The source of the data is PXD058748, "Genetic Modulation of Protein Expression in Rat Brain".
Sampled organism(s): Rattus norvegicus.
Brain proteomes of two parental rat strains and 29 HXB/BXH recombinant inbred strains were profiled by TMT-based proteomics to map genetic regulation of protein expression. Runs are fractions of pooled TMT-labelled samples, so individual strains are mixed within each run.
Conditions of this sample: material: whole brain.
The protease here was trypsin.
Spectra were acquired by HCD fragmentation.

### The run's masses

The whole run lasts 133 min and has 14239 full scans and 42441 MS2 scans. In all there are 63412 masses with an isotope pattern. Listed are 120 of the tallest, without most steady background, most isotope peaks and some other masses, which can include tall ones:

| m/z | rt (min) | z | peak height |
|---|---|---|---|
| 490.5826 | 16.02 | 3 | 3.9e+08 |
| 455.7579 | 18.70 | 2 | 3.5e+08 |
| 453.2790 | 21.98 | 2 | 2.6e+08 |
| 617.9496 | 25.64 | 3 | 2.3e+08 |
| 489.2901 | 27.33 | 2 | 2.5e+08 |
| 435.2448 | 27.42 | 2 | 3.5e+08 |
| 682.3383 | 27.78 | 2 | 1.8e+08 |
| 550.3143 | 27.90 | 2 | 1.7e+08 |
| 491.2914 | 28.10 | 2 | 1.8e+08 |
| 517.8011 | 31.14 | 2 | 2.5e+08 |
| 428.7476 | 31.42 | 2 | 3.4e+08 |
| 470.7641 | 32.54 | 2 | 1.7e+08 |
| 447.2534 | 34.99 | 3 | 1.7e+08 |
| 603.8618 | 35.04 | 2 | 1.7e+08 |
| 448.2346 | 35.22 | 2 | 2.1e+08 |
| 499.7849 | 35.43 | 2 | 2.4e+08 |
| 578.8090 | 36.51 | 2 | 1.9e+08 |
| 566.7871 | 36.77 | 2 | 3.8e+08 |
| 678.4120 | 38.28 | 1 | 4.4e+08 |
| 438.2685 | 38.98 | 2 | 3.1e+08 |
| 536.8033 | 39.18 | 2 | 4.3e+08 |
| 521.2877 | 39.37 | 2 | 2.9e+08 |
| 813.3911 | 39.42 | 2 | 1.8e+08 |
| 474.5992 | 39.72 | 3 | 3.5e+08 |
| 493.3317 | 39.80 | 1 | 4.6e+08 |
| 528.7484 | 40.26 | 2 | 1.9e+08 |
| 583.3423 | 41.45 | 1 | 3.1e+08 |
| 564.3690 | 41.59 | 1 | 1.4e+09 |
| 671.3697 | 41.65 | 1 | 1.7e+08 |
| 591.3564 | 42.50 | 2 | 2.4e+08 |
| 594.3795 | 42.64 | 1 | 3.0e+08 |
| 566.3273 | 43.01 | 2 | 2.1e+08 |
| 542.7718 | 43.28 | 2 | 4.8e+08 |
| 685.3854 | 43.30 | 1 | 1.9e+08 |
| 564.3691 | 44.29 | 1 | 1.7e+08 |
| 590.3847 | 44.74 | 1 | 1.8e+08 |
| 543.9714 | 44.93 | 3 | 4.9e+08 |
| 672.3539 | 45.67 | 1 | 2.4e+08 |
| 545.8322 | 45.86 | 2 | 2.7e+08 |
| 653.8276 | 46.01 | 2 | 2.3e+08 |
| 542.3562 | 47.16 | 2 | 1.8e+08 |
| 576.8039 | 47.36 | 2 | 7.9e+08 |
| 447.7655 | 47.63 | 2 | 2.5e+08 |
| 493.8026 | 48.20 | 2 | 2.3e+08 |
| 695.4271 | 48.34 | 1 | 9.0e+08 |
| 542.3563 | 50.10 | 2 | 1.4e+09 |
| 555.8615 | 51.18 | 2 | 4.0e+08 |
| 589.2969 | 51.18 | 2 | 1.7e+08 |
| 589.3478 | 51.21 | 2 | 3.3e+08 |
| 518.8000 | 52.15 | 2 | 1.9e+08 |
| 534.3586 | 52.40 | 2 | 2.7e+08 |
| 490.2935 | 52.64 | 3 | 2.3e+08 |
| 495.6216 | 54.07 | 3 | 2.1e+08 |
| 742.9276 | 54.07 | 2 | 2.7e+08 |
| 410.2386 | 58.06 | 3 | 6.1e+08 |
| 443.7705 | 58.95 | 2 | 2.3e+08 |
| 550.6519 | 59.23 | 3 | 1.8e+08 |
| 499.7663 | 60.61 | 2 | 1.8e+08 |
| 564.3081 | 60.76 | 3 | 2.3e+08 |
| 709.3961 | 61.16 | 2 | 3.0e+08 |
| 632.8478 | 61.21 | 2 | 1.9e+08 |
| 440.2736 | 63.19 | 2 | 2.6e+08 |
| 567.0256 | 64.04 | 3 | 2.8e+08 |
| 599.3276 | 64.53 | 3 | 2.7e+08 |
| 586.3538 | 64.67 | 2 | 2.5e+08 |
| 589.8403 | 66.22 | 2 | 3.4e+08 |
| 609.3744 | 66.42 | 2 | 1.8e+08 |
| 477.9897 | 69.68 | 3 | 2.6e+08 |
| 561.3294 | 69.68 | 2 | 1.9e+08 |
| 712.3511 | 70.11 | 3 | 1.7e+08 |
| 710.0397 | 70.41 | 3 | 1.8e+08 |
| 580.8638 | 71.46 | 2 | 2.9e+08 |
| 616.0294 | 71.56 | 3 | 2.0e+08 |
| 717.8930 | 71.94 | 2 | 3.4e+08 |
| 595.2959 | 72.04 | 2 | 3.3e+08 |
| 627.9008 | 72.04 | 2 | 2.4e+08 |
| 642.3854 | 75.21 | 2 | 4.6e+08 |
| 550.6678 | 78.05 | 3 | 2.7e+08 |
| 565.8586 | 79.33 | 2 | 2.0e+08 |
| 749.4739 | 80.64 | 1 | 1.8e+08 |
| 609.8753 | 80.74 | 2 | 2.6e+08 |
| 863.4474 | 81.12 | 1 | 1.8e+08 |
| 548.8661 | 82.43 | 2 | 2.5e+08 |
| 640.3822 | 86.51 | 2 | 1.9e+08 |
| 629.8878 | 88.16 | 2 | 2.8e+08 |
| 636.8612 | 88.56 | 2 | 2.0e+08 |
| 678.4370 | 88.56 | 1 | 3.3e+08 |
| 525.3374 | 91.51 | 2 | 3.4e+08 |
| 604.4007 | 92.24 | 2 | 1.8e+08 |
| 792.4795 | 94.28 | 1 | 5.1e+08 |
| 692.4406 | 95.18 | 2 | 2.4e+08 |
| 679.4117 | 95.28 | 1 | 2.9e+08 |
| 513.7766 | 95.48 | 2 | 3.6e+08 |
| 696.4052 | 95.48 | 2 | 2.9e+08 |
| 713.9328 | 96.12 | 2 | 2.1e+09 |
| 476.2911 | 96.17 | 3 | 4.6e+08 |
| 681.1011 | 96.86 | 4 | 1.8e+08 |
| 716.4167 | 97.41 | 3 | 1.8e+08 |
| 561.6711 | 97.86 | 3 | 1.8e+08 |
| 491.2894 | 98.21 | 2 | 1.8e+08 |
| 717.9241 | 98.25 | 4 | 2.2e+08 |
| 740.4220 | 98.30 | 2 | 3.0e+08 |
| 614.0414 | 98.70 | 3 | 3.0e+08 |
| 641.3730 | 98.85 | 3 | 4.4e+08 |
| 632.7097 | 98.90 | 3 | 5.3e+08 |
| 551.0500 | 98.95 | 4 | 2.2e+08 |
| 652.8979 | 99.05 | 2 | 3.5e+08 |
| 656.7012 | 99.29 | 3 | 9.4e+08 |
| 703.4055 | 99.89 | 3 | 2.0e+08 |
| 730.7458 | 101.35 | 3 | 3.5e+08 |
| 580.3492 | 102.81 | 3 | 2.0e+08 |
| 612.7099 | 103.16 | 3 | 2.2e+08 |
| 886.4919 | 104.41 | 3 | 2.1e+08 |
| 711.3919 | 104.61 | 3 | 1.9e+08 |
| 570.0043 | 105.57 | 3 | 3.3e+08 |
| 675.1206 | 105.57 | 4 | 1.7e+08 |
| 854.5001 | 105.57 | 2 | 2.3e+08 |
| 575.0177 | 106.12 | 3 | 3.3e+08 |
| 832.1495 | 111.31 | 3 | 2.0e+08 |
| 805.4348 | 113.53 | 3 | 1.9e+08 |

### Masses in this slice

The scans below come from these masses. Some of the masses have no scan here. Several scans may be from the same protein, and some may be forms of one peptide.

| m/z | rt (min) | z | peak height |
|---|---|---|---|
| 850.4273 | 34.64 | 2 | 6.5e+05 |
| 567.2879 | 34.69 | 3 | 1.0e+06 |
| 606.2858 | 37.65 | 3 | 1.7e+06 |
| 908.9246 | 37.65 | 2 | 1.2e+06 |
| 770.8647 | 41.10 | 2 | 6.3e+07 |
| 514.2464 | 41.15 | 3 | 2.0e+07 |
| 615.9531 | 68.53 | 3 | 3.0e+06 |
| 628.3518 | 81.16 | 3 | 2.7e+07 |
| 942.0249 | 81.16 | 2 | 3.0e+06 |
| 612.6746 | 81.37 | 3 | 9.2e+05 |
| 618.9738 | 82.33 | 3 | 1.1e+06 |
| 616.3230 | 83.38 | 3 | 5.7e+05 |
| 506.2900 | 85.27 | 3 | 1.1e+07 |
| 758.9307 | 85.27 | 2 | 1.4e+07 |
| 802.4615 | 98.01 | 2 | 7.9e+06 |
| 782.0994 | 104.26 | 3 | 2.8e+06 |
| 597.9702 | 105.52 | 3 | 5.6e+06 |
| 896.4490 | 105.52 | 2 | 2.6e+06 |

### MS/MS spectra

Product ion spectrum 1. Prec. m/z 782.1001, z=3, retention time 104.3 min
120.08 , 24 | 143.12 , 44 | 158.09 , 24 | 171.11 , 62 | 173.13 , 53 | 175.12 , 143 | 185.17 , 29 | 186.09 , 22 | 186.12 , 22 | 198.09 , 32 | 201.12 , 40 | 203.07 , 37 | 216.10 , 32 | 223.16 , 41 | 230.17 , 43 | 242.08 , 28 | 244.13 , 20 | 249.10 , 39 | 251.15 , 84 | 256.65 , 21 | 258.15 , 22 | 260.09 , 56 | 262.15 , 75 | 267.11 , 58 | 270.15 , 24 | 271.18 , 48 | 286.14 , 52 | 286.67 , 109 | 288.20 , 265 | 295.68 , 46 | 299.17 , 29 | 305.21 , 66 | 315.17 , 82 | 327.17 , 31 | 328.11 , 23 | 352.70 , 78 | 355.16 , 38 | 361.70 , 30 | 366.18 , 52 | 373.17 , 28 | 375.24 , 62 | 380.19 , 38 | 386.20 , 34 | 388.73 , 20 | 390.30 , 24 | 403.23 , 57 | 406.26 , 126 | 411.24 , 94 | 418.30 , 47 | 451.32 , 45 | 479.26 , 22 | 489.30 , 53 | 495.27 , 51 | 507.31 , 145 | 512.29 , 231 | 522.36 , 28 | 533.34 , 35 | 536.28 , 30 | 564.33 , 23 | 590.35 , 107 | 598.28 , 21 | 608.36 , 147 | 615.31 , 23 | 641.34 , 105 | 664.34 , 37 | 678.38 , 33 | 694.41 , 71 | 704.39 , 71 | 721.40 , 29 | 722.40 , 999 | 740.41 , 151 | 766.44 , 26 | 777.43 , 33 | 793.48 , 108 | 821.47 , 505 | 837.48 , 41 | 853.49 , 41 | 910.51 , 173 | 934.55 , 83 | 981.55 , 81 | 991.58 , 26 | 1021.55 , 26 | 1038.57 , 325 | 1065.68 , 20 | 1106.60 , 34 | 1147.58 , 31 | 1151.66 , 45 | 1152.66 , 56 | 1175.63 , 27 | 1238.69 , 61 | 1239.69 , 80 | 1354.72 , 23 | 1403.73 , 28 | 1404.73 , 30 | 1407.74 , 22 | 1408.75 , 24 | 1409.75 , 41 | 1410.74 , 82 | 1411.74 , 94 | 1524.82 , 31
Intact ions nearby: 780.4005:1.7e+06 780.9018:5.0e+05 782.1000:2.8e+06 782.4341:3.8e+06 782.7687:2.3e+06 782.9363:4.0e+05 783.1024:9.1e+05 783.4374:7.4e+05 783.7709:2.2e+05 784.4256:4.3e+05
Peak assignments:
ion	m/z
internal LG-CO	143.12
y1-NH3	158.09
internal LG	171.11
internal SL-CO	173.13
y1	175.12
internal GAG	186.09
internal TN-H2O	198.09
internal SL	201.12
internal DS	203.07
internal TN	216.10
internal HL-CO	223.16
internal GDS-H2O	242.08
internal EH-H2O	249.10
internal HL	251.15
y4(2+)	256.65
internal SLG	258.15
internal GDS	260.09
y2	262.15
internal EH	267.11
internal LGD	286.14
internal LGAG	299.17
tag ion	305.21
internal TNV	315.17
y6-H2O(2+)	361.70
internal VEH	366.18
internal LGDS	373.17
y3	375.24
internal EHL	380.19
b1	406.26
internal IVEH	479.26
b2-H2O	489.30
y4-NH3	495.27
b2	507.31
y4	512.29
b3-H2O	590.35
b3	608.36
y5	641.34
a4	694.41
b4-H2O	704.39
b4	722.40
y6	740.41
a5	793.48
b5	821.47
y7	853.49
y8	910.51
b6	934.55
y9	981.55
b7	991.58
y10-NH3	1021.55
y10	1038.57
b8	1106.60
y11	1151.66
y11+i	1152.66
b9-H2O	1175.63
y12	1238.69
y12+i	1239.69
y14	1410.74
y14+i	1411.74
Assignment: [+304.2071]-TTTNVLGDSLGAGIVEHLSR (99%)

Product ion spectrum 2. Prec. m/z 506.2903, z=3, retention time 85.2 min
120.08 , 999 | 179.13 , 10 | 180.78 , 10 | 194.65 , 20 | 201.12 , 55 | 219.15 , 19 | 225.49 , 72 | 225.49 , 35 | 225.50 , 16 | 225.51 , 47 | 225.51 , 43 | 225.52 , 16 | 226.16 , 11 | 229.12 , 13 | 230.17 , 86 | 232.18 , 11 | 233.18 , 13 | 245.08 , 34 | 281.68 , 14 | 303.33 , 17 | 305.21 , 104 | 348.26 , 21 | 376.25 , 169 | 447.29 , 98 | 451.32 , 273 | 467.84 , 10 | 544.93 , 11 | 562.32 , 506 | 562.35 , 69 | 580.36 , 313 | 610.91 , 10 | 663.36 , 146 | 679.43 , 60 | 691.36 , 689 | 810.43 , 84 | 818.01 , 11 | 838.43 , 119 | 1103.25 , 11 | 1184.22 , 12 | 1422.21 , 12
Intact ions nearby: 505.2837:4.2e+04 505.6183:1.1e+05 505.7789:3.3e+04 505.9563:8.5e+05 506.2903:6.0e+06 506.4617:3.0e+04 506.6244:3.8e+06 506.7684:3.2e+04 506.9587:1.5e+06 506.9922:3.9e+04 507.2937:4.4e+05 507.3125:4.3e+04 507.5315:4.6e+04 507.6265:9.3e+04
Peak assignments:
ion	m/z
immonium F	120.08
internal VE-CO	201.12
y1(2+)	226.16
internal VE	229.12
internal DE	245.08
y2-H2O(2+)	281.68
tag ion	305.21
a1	348.26
b1	376.25
b2	447.29
y1	451.32
b3	562.32
y2-H2O	562.35
y2	580.36
a4	663.36
y3	679.43
b4	691.36
a5	810.43
b5	838.43
Assignment: [+304.2071]-AADEFVEK[+304.2071] (99%)

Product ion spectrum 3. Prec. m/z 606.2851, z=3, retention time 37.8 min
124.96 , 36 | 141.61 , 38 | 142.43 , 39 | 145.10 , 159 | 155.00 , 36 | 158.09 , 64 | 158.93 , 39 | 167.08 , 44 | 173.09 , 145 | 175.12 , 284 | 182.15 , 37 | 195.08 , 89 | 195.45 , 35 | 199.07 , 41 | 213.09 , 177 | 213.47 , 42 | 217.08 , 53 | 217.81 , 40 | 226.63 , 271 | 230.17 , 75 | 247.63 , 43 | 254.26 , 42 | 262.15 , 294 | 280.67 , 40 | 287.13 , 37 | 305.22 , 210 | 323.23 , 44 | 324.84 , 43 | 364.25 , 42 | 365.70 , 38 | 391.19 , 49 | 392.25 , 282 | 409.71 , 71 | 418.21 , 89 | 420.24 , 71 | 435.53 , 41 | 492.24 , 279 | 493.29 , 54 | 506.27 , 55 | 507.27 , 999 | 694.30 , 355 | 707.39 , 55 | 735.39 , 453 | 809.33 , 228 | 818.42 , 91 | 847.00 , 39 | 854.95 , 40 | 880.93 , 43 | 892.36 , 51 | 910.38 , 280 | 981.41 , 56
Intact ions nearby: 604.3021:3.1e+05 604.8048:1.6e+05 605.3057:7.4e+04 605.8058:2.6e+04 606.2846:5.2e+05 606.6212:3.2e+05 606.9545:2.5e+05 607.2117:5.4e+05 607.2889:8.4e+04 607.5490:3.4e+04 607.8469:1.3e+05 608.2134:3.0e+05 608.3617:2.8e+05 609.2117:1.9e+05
Peak assignments:
ion	m/z
internal TA-CO	145.10
y1-NH3	158.09
internal TA	173.09
y1	175.12
internal TD-H2O	199.07
internal TD	217.08
y2	262.15
tag ion	305.22
a1	364.25
y3	391.19
b1	392.25
y4	492.24
b2	507.27
y6	694.30
a4	707.39
b4	735.39
y7	809.33
b5-H2O	818.42
y8-H2O	892.36
y8	910.38
y9	981.41
Assignment: [+304.2071]-SDVETATDSDTESR (99%)

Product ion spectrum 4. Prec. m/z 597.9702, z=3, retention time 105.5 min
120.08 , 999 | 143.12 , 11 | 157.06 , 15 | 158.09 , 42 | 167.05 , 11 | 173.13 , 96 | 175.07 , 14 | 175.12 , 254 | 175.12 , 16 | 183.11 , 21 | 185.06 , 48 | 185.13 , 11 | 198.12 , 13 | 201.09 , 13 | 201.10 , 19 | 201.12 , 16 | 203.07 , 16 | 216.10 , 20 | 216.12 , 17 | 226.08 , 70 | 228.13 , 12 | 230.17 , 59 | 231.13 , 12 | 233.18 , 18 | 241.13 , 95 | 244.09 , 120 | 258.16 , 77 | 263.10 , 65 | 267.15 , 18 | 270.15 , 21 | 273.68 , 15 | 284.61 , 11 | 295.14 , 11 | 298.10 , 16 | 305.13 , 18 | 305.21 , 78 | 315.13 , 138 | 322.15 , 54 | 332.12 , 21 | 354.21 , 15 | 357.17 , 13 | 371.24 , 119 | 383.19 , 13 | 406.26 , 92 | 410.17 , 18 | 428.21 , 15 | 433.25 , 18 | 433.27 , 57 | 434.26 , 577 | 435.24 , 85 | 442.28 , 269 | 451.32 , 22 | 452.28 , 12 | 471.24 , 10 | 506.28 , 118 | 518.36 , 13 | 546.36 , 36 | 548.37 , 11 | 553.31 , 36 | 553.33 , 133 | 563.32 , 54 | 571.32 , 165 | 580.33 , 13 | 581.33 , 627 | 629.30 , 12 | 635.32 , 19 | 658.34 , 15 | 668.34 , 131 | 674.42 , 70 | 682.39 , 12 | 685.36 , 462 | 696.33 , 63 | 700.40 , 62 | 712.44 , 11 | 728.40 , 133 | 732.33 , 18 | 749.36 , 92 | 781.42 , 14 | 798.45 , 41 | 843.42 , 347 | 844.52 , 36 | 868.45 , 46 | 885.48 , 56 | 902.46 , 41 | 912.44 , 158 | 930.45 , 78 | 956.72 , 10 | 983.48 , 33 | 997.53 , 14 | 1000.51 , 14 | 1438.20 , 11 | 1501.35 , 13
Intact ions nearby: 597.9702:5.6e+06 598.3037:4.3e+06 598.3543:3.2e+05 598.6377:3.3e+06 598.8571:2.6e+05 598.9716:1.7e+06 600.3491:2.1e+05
Peak assignments:
ion	m/z
immonium F	120.08
y1-NH3	158.09
internal SL-CO	173.13
internal DS-CO	175.07
y1	175.12
internal SL-H2O	183.11
internal DS-H2O	185.06
internal AI	185.13
internal EA	201.09
internal SL	201.12
internal DS	203.07
internal NE-CO	216.10
internal NE-H2O	226.08
internal LN	228.13
internal NE	244.09
y2-CH4SO	258.16
internal FD	263.10
internal FF-CO	267.15
internal FF	295.14
y2-NH3	305.13
tag ion	305.21
internal NEA	315.13
y2	322.15
internal LNE	357.17
y3-CH4SO	371.24
a1	406.26
internal FFD	410.17
internal LNEA	428.21
b1	434.26
y3	435.24
y4-CH4SO	442.28
y4	506.28
a2	553.33
b2-H2O	563.32
y5-CH4SO	571.32
b2	581.33
y5	635.32
y6-CH4SO	685.36
a3	700.40
b3	728.40
y6-NH3	732.33
y6	749.36
y7-CH4SO	798.45
b4	843.42
y8-CH4SO	885.48
a5	902.46
b5-H2O	912.44
b5	930.45
y9-CH4SO	1000.51
Assignment: [+304.2071]-EFFDSLNEAIM[+15.9949]R (99%)

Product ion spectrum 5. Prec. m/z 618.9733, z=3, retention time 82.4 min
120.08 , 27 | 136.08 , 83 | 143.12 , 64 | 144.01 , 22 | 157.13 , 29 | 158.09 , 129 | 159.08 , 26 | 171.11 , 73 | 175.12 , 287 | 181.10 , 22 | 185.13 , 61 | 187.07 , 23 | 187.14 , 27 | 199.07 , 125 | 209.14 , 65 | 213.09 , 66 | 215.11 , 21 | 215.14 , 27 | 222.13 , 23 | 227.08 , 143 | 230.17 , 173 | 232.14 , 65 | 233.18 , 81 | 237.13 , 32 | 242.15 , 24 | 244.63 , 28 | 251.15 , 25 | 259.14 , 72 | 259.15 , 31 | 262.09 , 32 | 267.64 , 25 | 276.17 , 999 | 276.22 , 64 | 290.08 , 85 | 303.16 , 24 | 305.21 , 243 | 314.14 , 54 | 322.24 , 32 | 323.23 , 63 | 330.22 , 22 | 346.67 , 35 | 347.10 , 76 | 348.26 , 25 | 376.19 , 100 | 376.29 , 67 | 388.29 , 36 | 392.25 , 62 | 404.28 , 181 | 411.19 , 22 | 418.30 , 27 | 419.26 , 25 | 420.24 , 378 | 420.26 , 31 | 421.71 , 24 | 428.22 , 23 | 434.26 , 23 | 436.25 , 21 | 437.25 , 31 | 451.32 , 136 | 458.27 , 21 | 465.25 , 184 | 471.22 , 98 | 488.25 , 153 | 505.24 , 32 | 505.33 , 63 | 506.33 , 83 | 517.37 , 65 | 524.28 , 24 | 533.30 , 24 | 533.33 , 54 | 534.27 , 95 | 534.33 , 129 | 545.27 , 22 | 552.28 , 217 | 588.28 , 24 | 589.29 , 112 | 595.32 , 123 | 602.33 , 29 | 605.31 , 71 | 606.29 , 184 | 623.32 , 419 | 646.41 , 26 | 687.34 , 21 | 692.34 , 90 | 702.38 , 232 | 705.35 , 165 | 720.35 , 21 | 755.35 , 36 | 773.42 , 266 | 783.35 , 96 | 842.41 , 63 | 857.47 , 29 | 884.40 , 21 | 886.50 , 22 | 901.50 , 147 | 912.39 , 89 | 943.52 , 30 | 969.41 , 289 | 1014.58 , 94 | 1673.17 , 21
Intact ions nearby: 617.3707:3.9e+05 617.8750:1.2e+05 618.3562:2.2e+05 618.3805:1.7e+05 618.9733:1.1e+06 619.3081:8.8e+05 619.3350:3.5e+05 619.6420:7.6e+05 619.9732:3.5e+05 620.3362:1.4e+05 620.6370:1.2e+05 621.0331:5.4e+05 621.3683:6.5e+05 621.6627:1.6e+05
Peak assignments:
ion	m/z
internal GL-CO	143.12
internal LA-CO	157.13
y1-NH3	158.09
internal SA	159.08
internal GL	171.11
y1	175.12
internal LA	185.13
internal EG	187.07
internal LT-CO	187.14
internal PD	213.09
internal LT	215.14
internal GLA	242.15
y4(2+)	244.63
y2-NH3	259.14
internal C[+57.0215]E-CO	262.09
y2	276.17
internal C[+57.0215]E	290.08
tag ion	305.21
internal TPD	314.14
internal C[+57.0215]EG	347.10
a1	437.25
b1	465.25
y4-NH3	471.22
y4	488.25
a2	524.28
b2-H2O	534.27
b2	552.28
y5	589.29
a3	595.32
b3-H2O	605.31
b3	623.32
y6	702.38
a4	755.35
y7	773.42
b4	783.35
a5	884.40
y8	886.50
b5	912.39
y9	943.52
b6	969.41
Assignment: [+304.2071]-C[+57.0215]SAC[+57.0215]EGLALTPDTR (99%)

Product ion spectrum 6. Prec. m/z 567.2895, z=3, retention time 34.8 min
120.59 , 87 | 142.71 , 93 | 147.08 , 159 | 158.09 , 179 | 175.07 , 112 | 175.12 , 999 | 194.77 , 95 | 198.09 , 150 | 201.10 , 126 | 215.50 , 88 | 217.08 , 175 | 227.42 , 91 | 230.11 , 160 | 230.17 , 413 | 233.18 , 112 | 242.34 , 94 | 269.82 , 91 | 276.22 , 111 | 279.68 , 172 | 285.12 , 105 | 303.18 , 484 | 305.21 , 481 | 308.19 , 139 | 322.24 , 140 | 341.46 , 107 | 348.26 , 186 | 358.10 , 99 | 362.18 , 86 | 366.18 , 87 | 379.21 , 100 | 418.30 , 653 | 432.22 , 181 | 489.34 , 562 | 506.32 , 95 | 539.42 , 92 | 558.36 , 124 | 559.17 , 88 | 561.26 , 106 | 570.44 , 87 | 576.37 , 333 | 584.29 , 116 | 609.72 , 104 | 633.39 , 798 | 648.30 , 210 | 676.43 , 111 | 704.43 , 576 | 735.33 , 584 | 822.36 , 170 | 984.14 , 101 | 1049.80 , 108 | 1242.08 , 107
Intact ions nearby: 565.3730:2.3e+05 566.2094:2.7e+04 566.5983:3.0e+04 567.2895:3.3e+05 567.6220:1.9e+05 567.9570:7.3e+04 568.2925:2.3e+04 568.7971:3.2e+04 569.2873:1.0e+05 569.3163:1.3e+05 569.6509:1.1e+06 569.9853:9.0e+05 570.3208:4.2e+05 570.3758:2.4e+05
Peak assignments:
ion	m/z
internal SS-CO	147.08
y1-NH3	158.09
internal SS	175.07
y1	175.12
internal SE	217.08
y2	303.18
tag ion	305.21
b1	418.30
y3	432.22
b2	489.34
b3-H2O	558.36
y4	561.26
b3	576.37
b4	633.39
y5	648.30
a5	676.43
b5	704.43
y6	735.33
y7	822.36
Assignment: [+304.2071]-LASGASSSSSEEQR (99%)

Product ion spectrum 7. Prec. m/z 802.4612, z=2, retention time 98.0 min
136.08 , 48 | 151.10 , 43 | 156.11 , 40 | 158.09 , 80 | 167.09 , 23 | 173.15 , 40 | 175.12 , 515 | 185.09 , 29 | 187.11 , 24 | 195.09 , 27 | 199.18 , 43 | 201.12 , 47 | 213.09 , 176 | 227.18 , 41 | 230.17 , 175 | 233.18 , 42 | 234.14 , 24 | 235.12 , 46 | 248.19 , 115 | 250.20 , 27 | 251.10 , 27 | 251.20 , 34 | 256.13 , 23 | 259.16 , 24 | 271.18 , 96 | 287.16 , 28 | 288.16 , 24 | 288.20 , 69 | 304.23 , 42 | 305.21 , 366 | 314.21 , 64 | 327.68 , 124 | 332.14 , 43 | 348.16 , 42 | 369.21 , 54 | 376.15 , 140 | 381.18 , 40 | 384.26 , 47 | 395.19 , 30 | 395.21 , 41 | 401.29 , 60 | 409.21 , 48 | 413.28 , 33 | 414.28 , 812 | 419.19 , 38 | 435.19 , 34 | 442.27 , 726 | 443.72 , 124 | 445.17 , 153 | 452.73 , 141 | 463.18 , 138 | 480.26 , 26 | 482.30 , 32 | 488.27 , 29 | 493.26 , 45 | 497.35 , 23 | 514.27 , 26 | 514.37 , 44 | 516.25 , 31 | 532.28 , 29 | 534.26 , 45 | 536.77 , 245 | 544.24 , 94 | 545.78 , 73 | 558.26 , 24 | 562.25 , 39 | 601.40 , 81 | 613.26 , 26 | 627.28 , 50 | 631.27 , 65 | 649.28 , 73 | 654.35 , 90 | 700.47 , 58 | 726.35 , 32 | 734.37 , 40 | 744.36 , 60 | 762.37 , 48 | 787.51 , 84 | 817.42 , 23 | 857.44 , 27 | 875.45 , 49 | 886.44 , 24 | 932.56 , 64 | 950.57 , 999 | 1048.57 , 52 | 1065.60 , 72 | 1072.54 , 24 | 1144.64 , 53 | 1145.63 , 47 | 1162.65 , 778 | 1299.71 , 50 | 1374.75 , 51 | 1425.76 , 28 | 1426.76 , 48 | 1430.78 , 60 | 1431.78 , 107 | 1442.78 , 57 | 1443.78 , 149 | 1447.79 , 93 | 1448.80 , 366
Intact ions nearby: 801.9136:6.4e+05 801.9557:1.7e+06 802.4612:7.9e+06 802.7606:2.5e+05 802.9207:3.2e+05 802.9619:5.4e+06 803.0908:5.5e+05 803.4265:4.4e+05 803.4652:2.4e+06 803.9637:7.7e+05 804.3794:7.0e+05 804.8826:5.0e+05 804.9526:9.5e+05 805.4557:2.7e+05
Peak assignments:
ion	m/z
immonium Y	136.08
y1-NH3	158.09
y1	175.12
internal PD-CO	185.09
internal SV	187.11
internal LL-CO	199.18
internal SL	201.12
internal PD	213.09
internal LL	227.18
internal YS	251.10
y2-NH3	271.18
y2	288.20
tag ion	305.21
internal SLL	314.21
internal PDY	376.15
y3-NH3	384.26
y3	401.29
internal VSLL	413.28
a1	414.28
b1	442.27
b5-H2O(2+)	443.72
b5(2+)	452.73
internal PDYS	463.18
b6-H2O(2+)	493.26
y4-NH3	497.35
y4	514.37
b7-H2O(2+)	536.77
b7(2+)	545.78
internal PDYSV	562.25
y5	601.40
internal PDYSVS	649.28
b3	654.35
y6	700.47
y7	787.51
b4	817.42
b5-H2O	886.44
y8-H2O	932.56
y8	950.57
y9-NH3	1048.57
y9	1065.60
b7-H2O	1072.54
y10-H2O	1144.64
y10-NH3	1145.63
y10	1162.65
Assignment: [+304.2071]-HPDYSVSLLLR (99%)

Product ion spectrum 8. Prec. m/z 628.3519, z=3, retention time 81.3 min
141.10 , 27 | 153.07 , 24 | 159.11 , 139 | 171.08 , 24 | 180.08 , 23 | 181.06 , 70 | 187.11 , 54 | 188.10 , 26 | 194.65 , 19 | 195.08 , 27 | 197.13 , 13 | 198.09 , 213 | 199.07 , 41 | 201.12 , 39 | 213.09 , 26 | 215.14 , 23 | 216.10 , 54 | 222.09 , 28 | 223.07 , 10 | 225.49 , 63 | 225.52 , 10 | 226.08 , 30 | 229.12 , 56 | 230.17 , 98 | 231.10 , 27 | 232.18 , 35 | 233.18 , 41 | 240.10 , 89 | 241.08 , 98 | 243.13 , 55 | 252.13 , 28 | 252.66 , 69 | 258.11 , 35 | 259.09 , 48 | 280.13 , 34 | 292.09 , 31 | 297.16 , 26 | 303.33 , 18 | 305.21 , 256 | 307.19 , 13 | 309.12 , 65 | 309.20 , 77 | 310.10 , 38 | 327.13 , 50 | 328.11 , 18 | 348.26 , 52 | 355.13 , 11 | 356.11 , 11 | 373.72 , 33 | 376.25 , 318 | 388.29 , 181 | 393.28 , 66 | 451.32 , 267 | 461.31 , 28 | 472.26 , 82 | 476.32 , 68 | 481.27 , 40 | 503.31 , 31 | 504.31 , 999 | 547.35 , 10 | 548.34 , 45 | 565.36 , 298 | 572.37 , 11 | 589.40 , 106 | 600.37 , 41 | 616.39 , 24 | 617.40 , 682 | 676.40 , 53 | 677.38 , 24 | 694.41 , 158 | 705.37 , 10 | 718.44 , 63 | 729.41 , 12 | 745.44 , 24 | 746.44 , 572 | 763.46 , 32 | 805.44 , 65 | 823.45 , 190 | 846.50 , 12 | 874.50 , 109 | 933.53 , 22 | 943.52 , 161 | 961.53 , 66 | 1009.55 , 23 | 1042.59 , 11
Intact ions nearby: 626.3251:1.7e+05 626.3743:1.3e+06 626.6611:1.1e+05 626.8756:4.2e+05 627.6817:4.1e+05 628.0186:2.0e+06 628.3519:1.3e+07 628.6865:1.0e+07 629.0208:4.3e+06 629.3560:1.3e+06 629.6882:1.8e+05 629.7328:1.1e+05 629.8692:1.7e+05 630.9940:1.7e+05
Peak assignments:
ion	m/z
internal SV-CO	159.11
internal SV	187.11
internal QS-CO	188.10
internal QS-H2O	198.09
internal VE-CO	201.12
internal LE-CO	215.14
internal QS	216.10
internal VE	229.12
internal EE-CO	231.10
internal EQ-H2O	240.10
internal EE-H2O	241.08
internal LE	243.13
internal EQ	258.11
internal EE	259.09
tag ion	305.21
a1	348.26
b1	376.25
y1	451.32
a2	476.32
b2	504.31
y2-H2O	547.35
y2-NH3	548.34
y2	565.36
a3	589.40
b3-NH3	600.37
b3	617.40
y3-H2O	676.40
y3-NH3	677.38
y3	694.41
a4	718.44
b4-NH3	729.41
b4	746.44
y4-H2O	805.44
y4	823.45
a5	846.50
b5	874.50
a6	933.53
b6-H2O	943.52
b6	961.53
y6	1009.55
b7-H2O	1042.59
Assignment: [+304.2071]-AQLEQSVEENK[+304.2071] (99%)

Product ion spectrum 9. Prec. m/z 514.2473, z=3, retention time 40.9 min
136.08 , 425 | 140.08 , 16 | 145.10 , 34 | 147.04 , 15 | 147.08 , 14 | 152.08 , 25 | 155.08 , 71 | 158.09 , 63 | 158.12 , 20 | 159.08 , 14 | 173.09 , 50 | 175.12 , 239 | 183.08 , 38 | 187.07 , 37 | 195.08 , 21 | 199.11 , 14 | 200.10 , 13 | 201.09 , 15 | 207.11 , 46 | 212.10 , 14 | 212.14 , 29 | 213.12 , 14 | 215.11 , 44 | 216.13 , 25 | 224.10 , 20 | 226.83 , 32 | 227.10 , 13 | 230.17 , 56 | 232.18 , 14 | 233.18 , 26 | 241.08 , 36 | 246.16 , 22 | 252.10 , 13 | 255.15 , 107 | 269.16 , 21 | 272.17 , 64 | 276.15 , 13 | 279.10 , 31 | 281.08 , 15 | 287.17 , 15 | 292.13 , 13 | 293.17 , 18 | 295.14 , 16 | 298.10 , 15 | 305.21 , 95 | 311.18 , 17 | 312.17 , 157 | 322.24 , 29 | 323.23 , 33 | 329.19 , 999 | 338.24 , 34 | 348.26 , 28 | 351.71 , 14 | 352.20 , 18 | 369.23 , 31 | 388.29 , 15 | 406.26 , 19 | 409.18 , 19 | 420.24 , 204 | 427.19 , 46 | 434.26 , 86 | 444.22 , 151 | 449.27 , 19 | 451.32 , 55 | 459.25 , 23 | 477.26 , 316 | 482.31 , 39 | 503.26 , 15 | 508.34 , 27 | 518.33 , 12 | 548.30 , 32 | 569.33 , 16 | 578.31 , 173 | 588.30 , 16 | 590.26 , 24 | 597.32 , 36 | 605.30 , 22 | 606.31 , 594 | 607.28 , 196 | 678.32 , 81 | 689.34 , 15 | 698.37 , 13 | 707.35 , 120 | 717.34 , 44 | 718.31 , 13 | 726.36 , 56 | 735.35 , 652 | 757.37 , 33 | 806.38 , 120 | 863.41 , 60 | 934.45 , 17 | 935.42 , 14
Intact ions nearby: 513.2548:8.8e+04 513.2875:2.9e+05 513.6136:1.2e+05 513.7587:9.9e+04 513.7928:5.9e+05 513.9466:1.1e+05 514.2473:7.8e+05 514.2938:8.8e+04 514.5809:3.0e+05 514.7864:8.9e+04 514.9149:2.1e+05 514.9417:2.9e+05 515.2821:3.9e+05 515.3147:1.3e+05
Peak assignments:
ion	m/z
immonium Y	136.08
internal GP	155.08
y1-NH3	158.09
internal GE-CO	159.08
internal EA-CO	173.09
y1	175.12
internal EA-H2O	183.08
internal GE	187.07
internal AGA	200.10
internal EA	201.09
y2-NH3	255.15
y2	272.17
internal YD	279.10
internal GAY	292.13
y5-H2O(2+)	295.14
tag ion	305.21
y3-H2O	311.18
y3-NH3	312.17
y3	329.19
b1	420.24
y4-NH3	427.19
y4	444.22
a2	449.27
b2-H2O	459.25
b2	477.26
a3	578.31
b3-H2O	588.30
y5-NH3	590.26
b3	606.31
y5	607.28
y6	678.32
a4	707.35
b4-H2O	717.34
y7-NH3	718.31
b4	735.35
b5	806.38
b6	863.41
b7	934.45
y9	935.42
Assignment: [+304.2071]-DGEEAGAYDGPR (99%)

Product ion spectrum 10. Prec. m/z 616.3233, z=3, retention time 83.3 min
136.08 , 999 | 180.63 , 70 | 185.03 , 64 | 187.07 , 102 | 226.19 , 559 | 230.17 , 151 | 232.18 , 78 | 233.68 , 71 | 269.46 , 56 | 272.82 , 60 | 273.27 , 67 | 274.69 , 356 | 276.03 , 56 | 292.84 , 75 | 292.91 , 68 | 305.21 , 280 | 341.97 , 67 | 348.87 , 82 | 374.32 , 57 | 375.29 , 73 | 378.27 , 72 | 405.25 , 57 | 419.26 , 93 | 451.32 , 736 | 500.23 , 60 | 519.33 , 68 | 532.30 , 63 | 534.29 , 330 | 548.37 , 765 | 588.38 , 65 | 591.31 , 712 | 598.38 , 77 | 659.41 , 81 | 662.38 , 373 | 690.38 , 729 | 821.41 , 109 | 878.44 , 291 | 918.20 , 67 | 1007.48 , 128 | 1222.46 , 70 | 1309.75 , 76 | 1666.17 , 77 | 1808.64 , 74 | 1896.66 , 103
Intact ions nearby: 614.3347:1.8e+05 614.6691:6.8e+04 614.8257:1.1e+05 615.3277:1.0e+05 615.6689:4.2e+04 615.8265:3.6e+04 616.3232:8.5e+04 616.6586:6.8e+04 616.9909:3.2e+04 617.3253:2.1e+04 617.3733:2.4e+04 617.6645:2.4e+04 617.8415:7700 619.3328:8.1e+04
Peak assignments:
ion	m/z
immonium Y	136.08
internal GE	187.07
y2(2+)	274.69
tag ion	305.21
b1	419.26
y1	451.32
b2	534.29
y2	548.37
b3	591.31
y3-H2O	659.41
a4	662.38
b4	690.38
b5	821.41
b6	878.44
b7	1007.48
Assignment: [+304.2071]-NDGVMGEYEPK[+304.2071] (99%)

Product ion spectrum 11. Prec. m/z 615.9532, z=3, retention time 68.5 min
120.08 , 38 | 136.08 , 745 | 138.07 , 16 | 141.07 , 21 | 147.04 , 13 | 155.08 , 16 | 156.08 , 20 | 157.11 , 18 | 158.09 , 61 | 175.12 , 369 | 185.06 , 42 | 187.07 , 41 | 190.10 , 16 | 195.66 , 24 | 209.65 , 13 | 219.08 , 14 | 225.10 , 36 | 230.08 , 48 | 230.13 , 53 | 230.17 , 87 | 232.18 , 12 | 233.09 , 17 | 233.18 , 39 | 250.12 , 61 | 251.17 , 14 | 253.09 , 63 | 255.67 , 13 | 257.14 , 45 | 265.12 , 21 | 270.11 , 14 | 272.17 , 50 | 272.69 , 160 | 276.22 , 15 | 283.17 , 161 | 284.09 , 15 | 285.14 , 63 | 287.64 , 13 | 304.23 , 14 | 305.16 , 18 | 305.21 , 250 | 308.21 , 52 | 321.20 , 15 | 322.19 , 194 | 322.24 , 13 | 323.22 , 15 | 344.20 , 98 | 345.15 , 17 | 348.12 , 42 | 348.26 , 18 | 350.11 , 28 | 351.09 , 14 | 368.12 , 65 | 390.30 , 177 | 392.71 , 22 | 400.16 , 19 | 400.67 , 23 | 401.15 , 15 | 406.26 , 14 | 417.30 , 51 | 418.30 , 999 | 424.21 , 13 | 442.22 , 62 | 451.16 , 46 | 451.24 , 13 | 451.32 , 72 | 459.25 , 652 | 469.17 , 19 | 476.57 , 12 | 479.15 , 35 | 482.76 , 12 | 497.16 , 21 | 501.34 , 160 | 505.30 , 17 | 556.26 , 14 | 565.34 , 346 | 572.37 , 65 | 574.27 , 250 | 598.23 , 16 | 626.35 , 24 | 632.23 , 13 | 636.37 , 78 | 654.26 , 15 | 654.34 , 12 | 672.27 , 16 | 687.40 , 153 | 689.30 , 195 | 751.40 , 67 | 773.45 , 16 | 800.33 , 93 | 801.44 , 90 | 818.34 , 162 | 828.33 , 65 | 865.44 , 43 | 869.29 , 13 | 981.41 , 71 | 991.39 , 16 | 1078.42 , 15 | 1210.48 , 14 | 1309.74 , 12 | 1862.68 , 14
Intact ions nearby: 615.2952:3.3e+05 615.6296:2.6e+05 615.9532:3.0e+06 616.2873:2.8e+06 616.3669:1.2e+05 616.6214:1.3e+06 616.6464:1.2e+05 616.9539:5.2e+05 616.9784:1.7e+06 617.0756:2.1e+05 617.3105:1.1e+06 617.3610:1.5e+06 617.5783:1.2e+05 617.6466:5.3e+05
Peak assignments:
ion	m/z
immonium F	120.08
immonium Y	136.08
y1-H2O	157.11
y1-NH3	158.09
y1	175.12
internal AD	187.07
internal M[+15.9949]A	219.08
internal DH-CO	225.10
internal DN	230.08
y3(2+)	230.13
internal DH	253.09
internal HF-CO	257.14
internal HF	285.14
y4(2+)	287.64
y2-NH3	305.16
tag ion	305.21
y2	322.19
y5(2+)	345.15
internal DDH	368.12
a1	390.30
internal DHF	400.16
y6-H2O(2+)	400.67
b1	418.30
y3-NH3	442.22
y3	459.25
internal EDDH	497.16
b2-CH4SO	501.34
y4-H2O	556.26
b2	565.34
b3-CH4SO	572.37
y4	574.27
b3	636.37
y5-NH3	672.27
b4-CH4SO	687.40
y5	689.30
b4	751.40
y6-H2O	800.33
b5-CH4SO	801.44
y6	818.34
b5	865.44
y7	981.41
y8-NH3	1078.42
y9	1210.48
Assignment: [+304.2071]-LM[+15.9949]ADNYEDDHFR (99%)

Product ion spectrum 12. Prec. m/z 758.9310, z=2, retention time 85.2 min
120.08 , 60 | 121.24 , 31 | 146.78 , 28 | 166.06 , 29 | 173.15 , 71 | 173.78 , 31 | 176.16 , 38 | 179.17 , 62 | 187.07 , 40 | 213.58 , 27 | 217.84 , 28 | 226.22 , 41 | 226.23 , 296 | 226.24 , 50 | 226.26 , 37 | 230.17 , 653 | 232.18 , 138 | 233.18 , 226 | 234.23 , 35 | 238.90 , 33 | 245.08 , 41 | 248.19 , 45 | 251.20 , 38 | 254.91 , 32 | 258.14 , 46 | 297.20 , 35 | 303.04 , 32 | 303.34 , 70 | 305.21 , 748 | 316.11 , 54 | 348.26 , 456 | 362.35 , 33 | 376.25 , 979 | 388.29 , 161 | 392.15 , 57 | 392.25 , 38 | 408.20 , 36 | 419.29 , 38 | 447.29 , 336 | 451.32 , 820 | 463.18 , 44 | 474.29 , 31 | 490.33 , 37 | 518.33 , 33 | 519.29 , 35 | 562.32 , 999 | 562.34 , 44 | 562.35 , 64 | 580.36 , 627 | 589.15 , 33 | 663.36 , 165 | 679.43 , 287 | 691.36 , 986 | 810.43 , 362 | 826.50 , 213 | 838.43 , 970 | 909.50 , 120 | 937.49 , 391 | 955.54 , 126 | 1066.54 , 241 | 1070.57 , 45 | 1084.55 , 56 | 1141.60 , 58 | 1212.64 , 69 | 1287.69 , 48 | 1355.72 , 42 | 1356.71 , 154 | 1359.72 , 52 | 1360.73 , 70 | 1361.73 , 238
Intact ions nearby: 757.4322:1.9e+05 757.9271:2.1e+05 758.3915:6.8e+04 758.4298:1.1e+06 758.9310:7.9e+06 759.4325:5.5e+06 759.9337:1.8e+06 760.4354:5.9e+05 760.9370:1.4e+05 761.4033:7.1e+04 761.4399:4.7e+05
Same neutral mass as scan 2, at another charge and at about the same time. The peaks in common include that scan's b1, b2, b3, b4, b5, y1, y2 and y3.
Peak assignments:
ion	m/z
immonium F	120.08
internal AD	187.07
internal DE	245.08
tag ion	305.21
internal ADE	316.11
a1	348.26
b1	376.25
internal DEF	392.15
a2	419.29
b2	447.29
y1	451.32
internal ADEF	463.18
b3	562.32
y2-H2O	562.35
y2	580.36
a4	663.36
y3	679.43
b4	691.36
a5	810.43
y4	826.50
b5	838.43
a6	909.50
b6	937.49
y5	955.54
b7	1066.54
y6	1070.57
y7	1141.60
Assignment: [+304.2071]-AADEFVEK[+304.2071] (99%)

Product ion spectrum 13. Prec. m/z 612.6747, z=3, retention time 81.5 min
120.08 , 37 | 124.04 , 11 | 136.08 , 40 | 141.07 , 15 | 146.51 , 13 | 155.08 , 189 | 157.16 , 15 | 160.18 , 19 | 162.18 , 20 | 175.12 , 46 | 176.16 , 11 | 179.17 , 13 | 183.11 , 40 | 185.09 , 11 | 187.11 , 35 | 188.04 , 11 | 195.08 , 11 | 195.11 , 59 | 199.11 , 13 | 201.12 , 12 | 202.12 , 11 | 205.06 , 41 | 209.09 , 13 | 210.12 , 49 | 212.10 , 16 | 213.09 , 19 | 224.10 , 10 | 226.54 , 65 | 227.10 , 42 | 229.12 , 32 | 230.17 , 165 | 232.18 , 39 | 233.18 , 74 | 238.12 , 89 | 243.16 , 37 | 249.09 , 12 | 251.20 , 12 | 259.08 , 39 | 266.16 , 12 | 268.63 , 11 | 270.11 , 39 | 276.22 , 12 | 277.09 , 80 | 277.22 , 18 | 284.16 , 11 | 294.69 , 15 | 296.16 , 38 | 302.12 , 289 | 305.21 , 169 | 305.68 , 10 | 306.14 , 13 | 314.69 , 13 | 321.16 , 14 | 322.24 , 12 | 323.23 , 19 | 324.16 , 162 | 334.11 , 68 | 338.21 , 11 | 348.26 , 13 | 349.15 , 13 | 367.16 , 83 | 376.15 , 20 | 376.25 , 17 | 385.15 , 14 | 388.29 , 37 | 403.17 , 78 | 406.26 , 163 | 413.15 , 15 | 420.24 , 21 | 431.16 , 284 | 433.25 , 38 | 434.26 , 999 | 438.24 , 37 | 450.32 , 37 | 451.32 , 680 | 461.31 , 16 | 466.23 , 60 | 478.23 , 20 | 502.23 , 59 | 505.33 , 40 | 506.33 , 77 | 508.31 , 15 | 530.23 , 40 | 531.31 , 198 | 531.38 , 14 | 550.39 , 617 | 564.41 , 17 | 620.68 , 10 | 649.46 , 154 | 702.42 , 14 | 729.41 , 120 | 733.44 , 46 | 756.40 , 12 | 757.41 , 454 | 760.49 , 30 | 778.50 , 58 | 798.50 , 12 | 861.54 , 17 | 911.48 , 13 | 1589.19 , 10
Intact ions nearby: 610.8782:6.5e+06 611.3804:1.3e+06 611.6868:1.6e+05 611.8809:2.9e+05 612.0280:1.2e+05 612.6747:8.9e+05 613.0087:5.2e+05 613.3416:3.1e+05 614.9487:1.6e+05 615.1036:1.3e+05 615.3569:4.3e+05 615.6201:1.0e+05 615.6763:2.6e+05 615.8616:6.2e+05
Peak assignments:
ion	m/z
internal PG	155.08
internal PP	195.11
internal PE-CO	199.11
internal EV-CO	201.12
internal GM[+15.9949]	205.06
internal PE-H2O	209.09
internal PE	227.10
internal EV	229.12
internal M[+15.9949]E-CO	249.09
internal M[+15.9949]E-H2O	259.08
internal M[+15.9949]E	277.09
internal PGM[+15.9949]	302.12
tag ion	305.21
internal PPE-H2O	306.14
internal PPE	324.16
internal GM[+15.9949]E	334.11
internal M[+15.9949]EV	376.15
a1	406.26
internal EPGM[+15.9949]	431.16
b1	434.26
y1	451.32
internal PPEPG	478.23
internal PGM[+15.9949]EV	530.23
b2	531.31
y2	550.39
y3	649.46
a4	729.41
b4	757.41
y4-H2O	760.49
y4	778.50
y5-CH4SO	861.54
b6	911.48
Assignment: [+304.2071]-EPPEPGM[+15.9949]EVVK[+304.2071] (99%)

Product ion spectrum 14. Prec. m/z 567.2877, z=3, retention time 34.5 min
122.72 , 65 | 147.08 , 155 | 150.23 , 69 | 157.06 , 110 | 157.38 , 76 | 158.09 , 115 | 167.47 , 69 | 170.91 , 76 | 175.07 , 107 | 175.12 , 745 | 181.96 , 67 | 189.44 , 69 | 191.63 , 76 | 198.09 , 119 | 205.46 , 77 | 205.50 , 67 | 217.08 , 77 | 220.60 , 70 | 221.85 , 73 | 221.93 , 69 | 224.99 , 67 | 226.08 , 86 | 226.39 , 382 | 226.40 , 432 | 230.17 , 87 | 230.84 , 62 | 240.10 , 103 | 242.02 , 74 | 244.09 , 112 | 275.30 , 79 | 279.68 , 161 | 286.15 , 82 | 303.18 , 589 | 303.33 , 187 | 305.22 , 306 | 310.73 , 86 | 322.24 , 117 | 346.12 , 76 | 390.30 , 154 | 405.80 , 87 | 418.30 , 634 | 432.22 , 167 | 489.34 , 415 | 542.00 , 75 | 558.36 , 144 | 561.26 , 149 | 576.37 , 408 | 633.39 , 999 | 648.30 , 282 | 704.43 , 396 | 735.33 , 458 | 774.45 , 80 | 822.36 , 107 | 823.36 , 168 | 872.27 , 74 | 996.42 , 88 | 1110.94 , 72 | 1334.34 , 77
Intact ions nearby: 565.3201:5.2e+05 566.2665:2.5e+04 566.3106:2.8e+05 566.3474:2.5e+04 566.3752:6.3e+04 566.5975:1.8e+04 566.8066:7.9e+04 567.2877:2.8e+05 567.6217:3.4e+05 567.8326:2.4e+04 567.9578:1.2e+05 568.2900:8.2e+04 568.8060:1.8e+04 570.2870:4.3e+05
The same precursor as scan 6 and at about the same time. The peaks in common include scan 6's b5, y1, y2, y3, y4, y5, y6 and y7.
Peak assignments:
ion	m/z
internal SS-CO	147.08
internal SS-H2O	157.06
y1-NH3	158.09
internal SS	175.07
y1	175.12
internal SE	217.08
y2-NH3	286.15
y2	303.18
tag ion	305.22
internal SEE	346.12
a1	390.30
b1	418.30
y3	432.22
b2	489.34
b3-H2O	558.36
y4	561.26
b3	576.37
b4	633.39
y5	648.30
b5	704.43
y6	735.33
y7	822.36
y9	996.42
Assignment: [+304.2071]-LASGASSSSSEEQR (99%)

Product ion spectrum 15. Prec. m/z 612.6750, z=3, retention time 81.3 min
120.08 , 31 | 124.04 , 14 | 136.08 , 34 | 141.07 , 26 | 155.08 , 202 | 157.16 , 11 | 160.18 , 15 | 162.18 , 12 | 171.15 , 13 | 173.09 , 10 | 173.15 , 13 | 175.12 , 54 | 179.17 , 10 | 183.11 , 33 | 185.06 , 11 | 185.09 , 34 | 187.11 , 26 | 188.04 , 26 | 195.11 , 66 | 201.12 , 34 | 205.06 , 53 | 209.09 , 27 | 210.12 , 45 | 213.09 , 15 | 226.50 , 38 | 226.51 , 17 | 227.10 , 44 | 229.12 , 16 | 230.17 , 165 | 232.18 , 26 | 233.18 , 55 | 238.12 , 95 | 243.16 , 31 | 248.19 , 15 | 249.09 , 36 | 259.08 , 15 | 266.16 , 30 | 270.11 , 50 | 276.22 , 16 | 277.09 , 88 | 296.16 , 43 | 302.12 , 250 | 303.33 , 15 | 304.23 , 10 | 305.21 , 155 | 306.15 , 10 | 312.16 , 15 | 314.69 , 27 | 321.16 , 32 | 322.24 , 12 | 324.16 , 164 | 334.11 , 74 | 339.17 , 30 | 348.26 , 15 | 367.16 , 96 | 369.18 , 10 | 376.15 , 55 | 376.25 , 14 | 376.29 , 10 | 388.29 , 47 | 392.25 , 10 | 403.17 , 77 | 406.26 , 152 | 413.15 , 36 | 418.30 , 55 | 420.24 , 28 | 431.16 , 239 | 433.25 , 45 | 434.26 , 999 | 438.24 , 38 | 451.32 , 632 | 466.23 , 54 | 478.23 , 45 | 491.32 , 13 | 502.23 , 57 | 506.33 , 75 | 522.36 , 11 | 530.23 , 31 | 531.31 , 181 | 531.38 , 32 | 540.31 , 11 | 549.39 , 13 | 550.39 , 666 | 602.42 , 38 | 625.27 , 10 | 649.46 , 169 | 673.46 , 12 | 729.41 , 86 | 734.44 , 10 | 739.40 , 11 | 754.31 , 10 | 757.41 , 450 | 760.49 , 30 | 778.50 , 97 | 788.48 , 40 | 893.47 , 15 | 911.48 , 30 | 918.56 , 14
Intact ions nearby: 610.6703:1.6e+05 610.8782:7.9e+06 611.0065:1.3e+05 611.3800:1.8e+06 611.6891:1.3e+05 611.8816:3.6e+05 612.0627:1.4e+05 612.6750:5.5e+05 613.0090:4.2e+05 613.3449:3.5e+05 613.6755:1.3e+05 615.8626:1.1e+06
The same precursor as scan 13 and at about the same time. The peaks in common include scan 13's b1, b2, b4, b6, y1, y2, y3 and y4.
Peak assignments:
ion	m/z
internal PG	155.08
internal PP	195.11
internal EV-CO	201.12
internal GM[+15.9949]	205.06
internal PE-H2O	209.09
internal PE	227.10
internal EV	229.12
internal M[+15.9949]E-CO	249.09
internal M[+15.9949]E-H2O	259.08
internal M[+15.9949]E	277.09
internal PGM[+15.9949]	302.12
tag ion	305.21
internal PPE-H2O	306.15
internal PPE	324.16
internal GM[+15.9949]E	334.11
internal M[+15.9949]EV	376.15
a1	406.26
internal EPGM[+15.9949]	431.16
b1	434.26
y1	451.32
internal PPEPG	478.23
internal PGM[+15.9949]EV	530.23
b2	531.31
y7(2+)	540.31
y2	550.39
internal PPEPGM[+15.9949]	625.27
y3	649.46
a4	729.41
b4-H2O	739.40
b4	757.41
y4-H2O	760.49
y4	778.50
b6-H2O	893.47
b6	911.48
y6-CH4SO	918.56
Assignment: [+304.2071]-EPPEPGM[+15.9949]EVVK[+304.2071] (99%)

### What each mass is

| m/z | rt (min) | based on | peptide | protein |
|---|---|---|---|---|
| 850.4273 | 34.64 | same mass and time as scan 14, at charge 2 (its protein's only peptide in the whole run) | [+304.2071]-LASGASSSSSEEQR | Ttbk1 (rests on one peptide) |
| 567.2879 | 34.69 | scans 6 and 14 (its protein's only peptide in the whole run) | [+304.2071]-LASGASSSSSEEQR | Ttbk1 (rests on one peptide) |
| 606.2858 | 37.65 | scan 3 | [+304.2071]-SDVETATDSDTESR | Dlgap2 |
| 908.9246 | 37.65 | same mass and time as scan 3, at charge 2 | [+304.2071]-SDVETATDSDTESR | Dlgap2 |
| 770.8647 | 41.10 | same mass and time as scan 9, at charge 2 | [+304.2071]-DGEEAGAYDGPR | Pdia3 |
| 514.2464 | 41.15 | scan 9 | [+304.2071]-DGEEAGAYDGPR | Pdia3 |
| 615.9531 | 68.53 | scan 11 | [+304.2071]-LM[+15.9949]ADNYEDDHFR | Erc1 |
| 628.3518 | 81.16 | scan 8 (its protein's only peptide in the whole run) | [+304.2071]-AQLEQSVEENK[+304.2071] | Ppp1r9b (rests on one peptide) |
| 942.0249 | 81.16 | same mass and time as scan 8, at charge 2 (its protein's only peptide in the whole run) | [+304.2071]-AQLEQSVEENK[+304.2071] | Ppp1r9b (rests on one peptide) |
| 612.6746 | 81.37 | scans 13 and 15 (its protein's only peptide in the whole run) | [+304.2071]-EPPEPGM[+15.9949]EVVK[+304.2071] | Pfas (rests on one peptide) |
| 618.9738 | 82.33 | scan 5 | [+304.2071]-C[+57.0215]SAC[+57.0215]EGLALTPDTR | Dlgap2 |
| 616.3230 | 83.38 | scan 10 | [+304.2071]-NDGVMGEYEPK[+304.2071] | Cntn4 (or a close relative) |
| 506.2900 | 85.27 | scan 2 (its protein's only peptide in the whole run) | [+304.2071]-AADEFVEK[+304.2071] | Hadh (rests on one peptide) |
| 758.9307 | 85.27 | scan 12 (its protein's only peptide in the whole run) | [+304.2071]-AADEFVEK[+304.2071] | Hadh (rests on one peptide) |
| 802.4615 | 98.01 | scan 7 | [+304.2071]-HPDYSVSLLLR | Alb |
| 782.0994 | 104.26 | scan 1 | [+304.2071]-TTTNVLGDSLGAGIVEHLSR | Slc1a3 |
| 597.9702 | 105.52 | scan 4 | [+304.2071]-EFFDSLNEAIM[+15.9949]R | Slc1a3 |
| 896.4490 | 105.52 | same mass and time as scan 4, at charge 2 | [+304.2071]-EFFDSLNEAIM[+15.9949]R | Slc1a3 |

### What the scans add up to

- Scans 1 and 4: 2 peptides of Excitatory amino acid transporter 1 (Slc1a3, P24942). These scans cover residues 269-280 and 480-499 of its 543 residues.
- Scans 3 and 5: 2 peptides of Disks large-associated protein 2 (Dlgap2, P97837). These scans cover residues 354-367 and 737-750 of its 1059 residues.